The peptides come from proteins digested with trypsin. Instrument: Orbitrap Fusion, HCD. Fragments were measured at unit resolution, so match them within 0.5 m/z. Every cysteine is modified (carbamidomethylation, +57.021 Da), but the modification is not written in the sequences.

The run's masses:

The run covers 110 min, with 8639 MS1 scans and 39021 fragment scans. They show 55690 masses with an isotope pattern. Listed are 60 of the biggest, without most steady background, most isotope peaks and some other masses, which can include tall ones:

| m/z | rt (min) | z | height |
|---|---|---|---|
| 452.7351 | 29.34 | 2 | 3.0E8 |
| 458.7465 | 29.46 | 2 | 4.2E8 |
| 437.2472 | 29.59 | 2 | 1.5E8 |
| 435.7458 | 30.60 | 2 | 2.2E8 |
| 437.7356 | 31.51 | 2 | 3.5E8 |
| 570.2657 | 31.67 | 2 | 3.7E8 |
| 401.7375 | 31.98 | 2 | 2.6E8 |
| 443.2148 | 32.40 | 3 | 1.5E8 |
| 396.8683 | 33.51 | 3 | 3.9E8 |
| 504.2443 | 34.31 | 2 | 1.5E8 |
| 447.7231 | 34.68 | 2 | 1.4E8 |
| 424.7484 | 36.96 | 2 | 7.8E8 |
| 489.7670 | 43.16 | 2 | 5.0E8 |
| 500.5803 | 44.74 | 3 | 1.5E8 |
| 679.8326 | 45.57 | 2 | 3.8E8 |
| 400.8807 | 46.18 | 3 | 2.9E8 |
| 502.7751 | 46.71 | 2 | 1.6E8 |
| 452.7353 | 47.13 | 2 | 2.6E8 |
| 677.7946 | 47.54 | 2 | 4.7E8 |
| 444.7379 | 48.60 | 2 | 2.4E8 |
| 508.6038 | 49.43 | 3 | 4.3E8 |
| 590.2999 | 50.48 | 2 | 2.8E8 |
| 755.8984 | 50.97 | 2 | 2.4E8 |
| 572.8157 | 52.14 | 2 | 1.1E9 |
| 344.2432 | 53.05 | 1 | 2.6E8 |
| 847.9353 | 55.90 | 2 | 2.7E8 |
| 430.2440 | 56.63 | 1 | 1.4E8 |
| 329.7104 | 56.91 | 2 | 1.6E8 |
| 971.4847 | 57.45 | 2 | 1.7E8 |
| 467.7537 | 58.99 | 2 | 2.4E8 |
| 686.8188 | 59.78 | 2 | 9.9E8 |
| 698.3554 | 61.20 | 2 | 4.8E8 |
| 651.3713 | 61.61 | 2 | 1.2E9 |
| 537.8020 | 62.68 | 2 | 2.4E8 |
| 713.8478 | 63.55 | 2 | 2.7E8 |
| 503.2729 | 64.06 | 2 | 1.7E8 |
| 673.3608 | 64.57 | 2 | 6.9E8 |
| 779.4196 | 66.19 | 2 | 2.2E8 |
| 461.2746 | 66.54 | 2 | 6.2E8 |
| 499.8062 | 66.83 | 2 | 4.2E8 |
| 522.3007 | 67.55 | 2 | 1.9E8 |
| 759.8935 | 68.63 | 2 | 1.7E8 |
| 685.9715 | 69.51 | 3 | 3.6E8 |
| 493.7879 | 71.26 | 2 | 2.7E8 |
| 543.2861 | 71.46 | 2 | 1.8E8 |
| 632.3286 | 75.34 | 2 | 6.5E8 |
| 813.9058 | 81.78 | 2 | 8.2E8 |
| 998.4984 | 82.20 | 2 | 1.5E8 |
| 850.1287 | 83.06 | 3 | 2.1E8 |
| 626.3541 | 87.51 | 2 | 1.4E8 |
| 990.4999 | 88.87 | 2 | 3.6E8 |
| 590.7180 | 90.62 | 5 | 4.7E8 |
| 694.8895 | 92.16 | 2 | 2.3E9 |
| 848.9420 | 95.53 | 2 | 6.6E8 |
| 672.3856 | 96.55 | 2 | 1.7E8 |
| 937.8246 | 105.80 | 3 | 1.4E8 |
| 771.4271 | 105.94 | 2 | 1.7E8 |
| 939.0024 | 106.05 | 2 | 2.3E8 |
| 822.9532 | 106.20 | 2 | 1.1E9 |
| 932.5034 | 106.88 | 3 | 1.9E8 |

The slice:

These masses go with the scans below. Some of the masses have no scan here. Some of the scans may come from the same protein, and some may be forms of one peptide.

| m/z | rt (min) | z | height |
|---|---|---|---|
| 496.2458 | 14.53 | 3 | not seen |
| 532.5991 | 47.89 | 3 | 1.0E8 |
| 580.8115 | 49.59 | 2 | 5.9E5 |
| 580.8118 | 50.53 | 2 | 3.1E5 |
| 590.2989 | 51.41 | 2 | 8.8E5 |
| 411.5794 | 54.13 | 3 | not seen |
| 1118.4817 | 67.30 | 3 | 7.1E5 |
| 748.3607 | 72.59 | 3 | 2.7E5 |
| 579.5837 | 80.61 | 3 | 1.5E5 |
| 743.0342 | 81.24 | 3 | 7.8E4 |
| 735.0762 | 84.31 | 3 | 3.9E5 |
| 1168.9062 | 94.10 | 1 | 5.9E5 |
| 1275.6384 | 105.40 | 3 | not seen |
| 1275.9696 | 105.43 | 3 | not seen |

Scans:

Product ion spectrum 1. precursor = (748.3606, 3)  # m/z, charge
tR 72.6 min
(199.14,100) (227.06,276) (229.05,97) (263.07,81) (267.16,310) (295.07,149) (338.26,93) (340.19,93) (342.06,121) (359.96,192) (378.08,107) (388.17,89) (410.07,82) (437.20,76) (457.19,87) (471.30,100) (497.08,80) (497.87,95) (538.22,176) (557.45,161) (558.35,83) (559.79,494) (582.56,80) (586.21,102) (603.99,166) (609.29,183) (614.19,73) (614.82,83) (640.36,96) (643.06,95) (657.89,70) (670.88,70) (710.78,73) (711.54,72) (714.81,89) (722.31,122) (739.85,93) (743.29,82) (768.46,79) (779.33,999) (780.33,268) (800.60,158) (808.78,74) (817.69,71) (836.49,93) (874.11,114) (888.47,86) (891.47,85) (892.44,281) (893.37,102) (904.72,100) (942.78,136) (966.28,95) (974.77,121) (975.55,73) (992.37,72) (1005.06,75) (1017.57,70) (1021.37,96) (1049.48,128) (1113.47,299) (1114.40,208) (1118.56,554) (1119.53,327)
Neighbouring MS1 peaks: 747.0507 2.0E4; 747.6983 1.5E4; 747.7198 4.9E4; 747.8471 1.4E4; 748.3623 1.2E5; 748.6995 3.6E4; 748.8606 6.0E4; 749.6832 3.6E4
Putative IDs: {"FFDSFGDLSNPGAVM[+15.9949]GNPKVK": "90%"}
Peak labels:
267.16: a2
295.07: b2
410.07: b3 or y12^3+
471.30: y4
497.08: b4
557.45: y11^2+
643.06: b12^2+
657.89: y13^2+
714.81: y14^2+
800.60: y16^2+
874.11: y17^2+
888.47: y8
1049.48: b20^2+

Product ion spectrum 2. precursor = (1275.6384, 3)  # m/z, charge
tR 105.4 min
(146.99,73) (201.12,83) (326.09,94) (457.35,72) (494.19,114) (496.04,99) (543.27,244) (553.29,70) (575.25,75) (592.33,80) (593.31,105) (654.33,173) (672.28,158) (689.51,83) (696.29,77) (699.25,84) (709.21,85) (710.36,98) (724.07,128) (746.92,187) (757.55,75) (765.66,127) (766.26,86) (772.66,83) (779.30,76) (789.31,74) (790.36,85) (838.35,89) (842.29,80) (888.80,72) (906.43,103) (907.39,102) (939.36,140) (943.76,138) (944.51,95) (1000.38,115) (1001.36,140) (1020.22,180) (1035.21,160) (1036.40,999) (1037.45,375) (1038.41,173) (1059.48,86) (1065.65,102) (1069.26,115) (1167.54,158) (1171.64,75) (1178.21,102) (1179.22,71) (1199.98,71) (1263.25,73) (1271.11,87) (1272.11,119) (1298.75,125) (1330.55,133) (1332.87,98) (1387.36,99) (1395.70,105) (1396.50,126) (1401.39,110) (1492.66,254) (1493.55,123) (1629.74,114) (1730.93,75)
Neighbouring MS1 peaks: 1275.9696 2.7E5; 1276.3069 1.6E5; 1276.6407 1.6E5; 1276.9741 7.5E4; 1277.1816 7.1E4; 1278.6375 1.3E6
Putative IDs: {"LVLNRNPVNYFAEVEQLAFDPNNMPPGIEPSPDK": "99%"}
Peak labels:
146.99: y1
326.09: b3
543.27: y5
592.33: b10^2+
654.33: y6-18
672.28: y6
710.36: b6
746.92: y14^2+
765.66: b13^2+
779.30: a7
789.31: b7-18
790.36: b7-17
842.29: y8
906.43: b8
939.36: y9
943.76: b16^2+
1000.38: b17^2+
1036.40: y10
1037.45: y10 M+1
1167.54: y11
1330.55: b11
1492.66: y14
1493.55: y14 M+1
1629.74: b14
1730.93: a15

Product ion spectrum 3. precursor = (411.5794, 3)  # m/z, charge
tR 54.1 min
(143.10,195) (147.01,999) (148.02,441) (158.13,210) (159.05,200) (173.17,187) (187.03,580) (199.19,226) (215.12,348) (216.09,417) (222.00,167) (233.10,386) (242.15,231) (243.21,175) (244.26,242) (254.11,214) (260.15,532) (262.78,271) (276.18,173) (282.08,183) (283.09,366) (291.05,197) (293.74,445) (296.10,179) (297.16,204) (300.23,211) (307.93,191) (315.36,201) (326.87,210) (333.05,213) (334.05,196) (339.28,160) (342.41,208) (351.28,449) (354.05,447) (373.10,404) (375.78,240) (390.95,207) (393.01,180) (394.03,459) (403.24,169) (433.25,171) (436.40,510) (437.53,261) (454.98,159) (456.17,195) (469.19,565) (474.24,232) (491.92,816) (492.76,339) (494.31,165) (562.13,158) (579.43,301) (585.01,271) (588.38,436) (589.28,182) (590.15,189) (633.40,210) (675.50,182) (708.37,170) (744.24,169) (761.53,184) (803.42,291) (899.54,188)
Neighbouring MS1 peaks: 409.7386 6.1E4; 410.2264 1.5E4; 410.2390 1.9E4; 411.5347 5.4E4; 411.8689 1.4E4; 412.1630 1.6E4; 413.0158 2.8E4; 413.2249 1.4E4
Putative IDs: unassigned

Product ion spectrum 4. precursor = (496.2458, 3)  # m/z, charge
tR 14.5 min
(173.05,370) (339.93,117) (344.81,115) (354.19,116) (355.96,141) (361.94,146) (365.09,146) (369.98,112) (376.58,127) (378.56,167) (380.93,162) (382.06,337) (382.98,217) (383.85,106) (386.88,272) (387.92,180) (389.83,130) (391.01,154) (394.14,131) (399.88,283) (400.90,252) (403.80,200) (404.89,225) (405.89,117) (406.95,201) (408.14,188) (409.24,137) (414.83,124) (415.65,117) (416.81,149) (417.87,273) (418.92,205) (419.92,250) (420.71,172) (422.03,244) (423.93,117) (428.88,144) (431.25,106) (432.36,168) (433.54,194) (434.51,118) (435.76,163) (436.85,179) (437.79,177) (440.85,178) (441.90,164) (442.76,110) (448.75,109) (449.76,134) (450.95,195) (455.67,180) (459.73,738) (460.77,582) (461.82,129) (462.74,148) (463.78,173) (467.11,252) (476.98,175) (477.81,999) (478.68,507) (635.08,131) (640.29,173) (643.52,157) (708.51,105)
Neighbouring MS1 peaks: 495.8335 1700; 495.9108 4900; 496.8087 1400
Putative IDs: unassigned

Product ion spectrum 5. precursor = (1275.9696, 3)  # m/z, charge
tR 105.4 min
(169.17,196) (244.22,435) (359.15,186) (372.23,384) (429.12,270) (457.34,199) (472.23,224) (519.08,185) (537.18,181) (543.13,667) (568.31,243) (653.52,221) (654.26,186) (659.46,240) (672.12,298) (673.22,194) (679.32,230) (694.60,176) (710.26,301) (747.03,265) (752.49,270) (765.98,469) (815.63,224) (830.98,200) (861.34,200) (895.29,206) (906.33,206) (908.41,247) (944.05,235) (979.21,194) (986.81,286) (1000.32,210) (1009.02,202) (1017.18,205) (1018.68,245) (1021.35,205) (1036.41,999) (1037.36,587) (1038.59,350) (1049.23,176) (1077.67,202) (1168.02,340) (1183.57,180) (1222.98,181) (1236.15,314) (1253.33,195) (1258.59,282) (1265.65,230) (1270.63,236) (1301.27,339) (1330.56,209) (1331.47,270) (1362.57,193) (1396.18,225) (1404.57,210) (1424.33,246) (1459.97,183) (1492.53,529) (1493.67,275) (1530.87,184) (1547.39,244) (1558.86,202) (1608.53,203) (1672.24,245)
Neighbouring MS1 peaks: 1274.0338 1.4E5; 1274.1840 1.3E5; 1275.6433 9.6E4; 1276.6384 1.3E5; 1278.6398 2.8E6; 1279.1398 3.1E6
Putative IDs: {"LVLNRNPVNYFAEVEQLAFDPNNMPPGIEPSPDK picked at isotope +1": "65%", "LVLNRNPVNYFAEVEQLAFDPNN[+0.9840]MPPGIEPSPDK": "10%", "LVLNRNPVNYFAEVEQLAFDPN[+0.9840]NMPPGIEPSPDK": "10%"}
Peak labels, taking the likeliest candidate:
359.15: y3
429.12: y4-17
543.13: y5
654.26: y6-18
672.12: y6
710.26: b6
765.98: b13^2+
815.63: b14^2+
906.33: b8
944.05: b16^2+
1000.32: b17^2+
1036.41: y10
1037.36: y10 M+1
1183.57: b10
1330.56: b11
1459.97: y26^2+
1492.53: y14
1493.67: y14 M+1

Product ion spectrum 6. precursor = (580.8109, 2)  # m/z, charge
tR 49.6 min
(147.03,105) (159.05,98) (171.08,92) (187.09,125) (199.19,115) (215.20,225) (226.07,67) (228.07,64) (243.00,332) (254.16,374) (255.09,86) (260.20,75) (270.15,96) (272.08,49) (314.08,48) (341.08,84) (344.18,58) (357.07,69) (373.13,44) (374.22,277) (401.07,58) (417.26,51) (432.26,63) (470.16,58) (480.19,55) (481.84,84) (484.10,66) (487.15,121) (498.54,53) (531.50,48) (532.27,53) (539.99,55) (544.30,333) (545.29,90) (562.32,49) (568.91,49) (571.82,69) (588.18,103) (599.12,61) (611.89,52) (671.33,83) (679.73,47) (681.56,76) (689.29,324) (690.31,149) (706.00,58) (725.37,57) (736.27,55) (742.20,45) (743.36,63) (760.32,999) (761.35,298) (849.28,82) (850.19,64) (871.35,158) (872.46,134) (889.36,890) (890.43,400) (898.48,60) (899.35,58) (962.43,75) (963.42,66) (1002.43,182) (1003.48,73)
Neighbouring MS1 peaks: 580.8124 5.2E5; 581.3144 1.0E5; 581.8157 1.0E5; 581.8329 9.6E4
Putative IDs: {"TGLEARNFPR": "75%"}
Peak labels:
159.05: b2
254.16: b3-18 or y2-18
373.13: a4
571.82: precursor-18^2+
671.33: y5-18
689.29: y5
690.31: y5 M+1
725.37: b7-17
743.36: y6-17
760.32: y6
761.35: y6 M+1
871.35: b8-18 or y7-18
889.36: y7
890.43: y7 M+1
1002.43: y8
1003.48: y8 M+1

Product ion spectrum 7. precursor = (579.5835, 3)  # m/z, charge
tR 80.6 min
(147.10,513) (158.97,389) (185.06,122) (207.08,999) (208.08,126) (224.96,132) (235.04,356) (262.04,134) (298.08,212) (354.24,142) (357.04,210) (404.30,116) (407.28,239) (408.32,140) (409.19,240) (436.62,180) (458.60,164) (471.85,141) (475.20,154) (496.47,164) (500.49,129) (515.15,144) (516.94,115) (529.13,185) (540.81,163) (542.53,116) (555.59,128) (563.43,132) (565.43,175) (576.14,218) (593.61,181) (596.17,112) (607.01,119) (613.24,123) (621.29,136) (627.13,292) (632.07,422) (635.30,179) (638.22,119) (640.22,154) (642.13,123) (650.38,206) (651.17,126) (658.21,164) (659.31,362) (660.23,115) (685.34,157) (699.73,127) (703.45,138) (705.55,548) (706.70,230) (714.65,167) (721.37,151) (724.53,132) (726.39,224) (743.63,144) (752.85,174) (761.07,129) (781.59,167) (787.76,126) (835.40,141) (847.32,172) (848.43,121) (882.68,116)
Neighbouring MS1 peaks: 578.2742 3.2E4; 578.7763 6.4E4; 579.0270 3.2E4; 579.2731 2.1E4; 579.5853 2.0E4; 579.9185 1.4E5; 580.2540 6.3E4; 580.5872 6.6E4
Putative IDs: no peptide assigned

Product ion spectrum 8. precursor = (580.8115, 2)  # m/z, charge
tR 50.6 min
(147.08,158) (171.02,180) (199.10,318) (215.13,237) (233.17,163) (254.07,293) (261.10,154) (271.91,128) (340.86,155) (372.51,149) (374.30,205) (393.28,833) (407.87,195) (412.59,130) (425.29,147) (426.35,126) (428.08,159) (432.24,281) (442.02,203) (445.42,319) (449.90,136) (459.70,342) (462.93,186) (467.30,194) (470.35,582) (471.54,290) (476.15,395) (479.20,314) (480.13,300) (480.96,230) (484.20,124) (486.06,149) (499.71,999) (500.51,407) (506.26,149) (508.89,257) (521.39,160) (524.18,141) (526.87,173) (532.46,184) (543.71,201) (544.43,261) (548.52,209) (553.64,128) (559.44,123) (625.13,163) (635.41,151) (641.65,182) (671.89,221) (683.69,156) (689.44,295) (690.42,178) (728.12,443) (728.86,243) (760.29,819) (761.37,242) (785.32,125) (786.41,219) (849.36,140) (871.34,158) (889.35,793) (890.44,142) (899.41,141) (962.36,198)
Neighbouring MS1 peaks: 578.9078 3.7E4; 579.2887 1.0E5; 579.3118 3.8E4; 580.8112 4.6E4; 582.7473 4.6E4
Putative IDs: {"TGLEARNFPR": "40%"}
Peak labels:
254.07: b3-18 or y2-18
271.91: y2 or b3
445.42: y7^2+ or b8^2+
689.44: y5
760.29: y6
761.37: y6 M+1
871.34: b8-18 or y7-18
889.35: y7
890.44: y7 M+1

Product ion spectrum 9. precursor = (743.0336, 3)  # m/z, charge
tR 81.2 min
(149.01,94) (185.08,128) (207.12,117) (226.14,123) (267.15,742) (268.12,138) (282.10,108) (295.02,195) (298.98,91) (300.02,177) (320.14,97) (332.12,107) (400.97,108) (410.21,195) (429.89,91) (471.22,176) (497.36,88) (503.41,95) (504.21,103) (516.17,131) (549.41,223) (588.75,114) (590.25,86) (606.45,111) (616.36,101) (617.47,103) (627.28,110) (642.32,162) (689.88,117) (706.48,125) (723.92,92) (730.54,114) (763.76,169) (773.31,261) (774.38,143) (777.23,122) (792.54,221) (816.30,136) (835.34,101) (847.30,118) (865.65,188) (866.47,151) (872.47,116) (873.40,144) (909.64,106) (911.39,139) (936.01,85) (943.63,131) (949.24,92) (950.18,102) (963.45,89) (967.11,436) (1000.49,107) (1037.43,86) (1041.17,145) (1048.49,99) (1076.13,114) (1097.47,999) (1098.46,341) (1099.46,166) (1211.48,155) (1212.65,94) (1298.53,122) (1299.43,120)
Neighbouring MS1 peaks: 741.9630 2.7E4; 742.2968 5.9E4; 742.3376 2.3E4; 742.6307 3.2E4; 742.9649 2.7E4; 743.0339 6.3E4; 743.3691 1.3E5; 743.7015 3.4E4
Against scan 1, the neutral mass is about 15.98 Da lighter. The peaks in common include scan 1's b2 and y4. Shifted by that mass, divided by the ion's charge: scan 1's b20^2+ to 1041.17, y8 to 872.47, y11^2+ to 549.41, y14^2+ to 706.48, y16^2+ to 792.54.
Putative IDs: {"FFDSFGDLSNPGAVMGNPKVK": "99%"}
Peak labels:
267.15: a2
295.02: b2
410.21: b3
471.22: y4
549.41: y11^2+
606.45: y12^2+
642.32: y6
706.48: y14^2+
763.76: y15^2+
773.31: y7
774.38: y7 M+1
792.54: y16^2+
816.30: b7
872.47: y8
909.64: y18^2+
911.39: b8-18
967.11: y19^2+
1000.49: y10
1041.17: b20^2+
1097.47: y11
1098.46: y11 M+1
1211.48: y12
1212.65: y12 M+1
1298.53: y13
1299.43: y13 M+1

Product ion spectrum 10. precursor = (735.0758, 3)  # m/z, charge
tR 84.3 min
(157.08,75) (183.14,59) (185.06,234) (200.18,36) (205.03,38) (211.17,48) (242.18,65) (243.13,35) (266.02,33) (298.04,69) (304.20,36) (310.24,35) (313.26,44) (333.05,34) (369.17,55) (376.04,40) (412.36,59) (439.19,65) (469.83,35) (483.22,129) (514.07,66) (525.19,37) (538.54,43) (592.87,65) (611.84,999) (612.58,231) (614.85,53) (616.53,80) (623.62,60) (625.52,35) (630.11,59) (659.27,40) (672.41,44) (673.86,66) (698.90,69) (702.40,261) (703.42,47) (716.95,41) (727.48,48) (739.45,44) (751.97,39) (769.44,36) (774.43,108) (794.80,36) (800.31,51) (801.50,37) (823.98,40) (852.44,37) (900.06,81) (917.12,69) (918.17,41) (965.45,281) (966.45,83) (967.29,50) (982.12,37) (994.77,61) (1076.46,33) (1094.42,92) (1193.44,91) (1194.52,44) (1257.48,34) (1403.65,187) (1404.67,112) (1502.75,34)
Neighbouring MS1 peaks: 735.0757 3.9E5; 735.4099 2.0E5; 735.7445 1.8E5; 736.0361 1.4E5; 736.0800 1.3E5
Putative IDs: {"AGLAGLGRAGREERPLTEPPR": "99%"}
Peak labels:
185.06: y3^2+
242.18: b3
313.26: b4
369.17: y3
483.22: b6
611.84: y16^3+ or y10^2+
965.45: y8
1076.46: y9-18
1094.42: y9

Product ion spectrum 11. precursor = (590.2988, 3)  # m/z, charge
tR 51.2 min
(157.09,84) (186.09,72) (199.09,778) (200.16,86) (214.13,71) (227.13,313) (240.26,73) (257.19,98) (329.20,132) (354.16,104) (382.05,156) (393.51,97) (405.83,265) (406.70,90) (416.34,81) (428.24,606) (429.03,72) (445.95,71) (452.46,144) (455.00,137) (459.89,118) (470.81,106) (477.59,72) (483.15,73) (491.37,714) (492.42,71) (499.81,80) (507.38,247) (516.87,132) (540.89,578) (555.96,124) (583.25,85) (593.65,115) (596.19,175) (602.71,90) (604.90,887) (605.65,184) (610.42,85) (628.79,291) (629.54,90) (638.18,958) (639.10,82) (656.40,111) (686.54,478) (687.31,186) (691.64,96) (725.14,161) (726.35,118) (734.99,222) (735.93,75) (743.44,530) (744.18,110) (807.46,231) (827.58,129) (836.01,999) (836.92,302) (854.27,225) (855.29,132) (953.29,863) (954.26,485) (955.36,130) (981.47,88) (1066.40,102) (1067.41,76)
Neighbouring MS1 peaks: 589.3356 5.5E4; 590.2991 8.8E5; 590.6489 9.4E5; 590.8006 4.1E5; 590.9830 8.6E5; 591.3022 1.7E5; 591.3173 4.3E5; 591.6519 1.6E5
Putative IDs: {"GAGGGSSGRAPASAERPGAR": "45%"}
Peak labels:
157.09: y1-18
186.09: b3
428.24: b11^2+
507.38: b13^2+

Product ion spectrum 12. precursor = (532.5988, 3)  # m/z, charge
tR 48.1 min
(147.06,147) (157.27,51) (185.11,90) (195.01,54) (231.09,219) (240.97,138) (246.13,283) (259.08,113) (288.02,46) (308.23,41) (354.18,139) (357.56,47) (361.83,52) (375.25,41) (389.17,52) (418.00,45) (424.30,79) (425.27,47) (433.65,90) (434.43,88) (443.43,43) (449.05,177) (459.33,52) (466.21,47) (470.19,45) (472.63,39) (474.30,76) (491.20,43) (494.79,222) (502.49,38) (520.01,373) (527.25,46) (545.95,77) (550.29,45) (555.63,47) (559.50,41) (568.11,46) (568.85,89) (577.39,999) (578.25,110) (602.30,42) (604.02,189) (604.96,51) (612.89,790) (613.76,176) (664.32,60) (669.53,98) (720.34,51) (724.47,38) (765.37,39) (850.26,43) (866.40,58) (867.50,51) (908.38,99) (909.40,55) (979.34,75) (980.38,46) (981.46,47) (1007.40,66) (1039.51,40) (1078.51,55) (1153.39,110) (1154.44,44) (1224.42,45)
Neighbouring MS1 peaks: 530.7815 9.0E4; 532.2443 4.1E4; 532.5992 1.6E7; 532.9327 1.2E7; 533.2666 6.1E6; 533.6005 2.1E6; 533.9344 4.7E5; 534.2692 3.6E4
Putative IDs: {"RGFCQIEGKMGNAK": "30%"}
Peak labels:
147.06: y1
389.17: y4
418.00: y8^2+
474.30: y9^2+
520.01: y5
720.34: y13^2+

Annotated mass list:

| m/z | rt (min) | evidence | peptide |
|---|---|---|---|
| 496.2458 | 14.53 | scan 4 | no label |
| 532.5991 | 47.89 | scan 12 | RGFCQIEGKMGNAK (only a guess) |
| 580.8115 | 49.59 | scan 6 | TGLEARNFPR (uncertain) |
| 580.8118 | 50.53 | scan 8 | TGLEARNFPR (only a guess) |
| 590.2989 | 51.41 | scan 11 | GAGGGSSGRAPASAERPGAR (only a guess) |
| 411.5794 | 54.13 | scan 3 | no label |
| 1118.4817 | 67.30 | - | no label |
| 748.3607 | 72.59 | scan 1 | FFDSFGDLSNPGAVM[+15.9949]GNPKVK |
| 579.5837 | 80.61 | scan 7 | no label |
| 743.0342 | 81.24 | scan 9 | FFDSFGDLSNPGAVMGNPKVK |
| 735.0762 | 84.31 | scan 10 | AGLAGLGRAGREERPLTEPPR |
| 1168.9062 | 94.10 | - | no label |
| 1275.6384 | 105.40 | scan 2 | LVLNRNPVNYFAEVEQLAFDPNNMPPGIEPSPDK |
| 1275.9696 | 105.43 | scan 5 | LVLNRNPVNYFAEVEQLAFDPNNMPPGIEPSPDK picked at isotope +1 (modification uncertain) |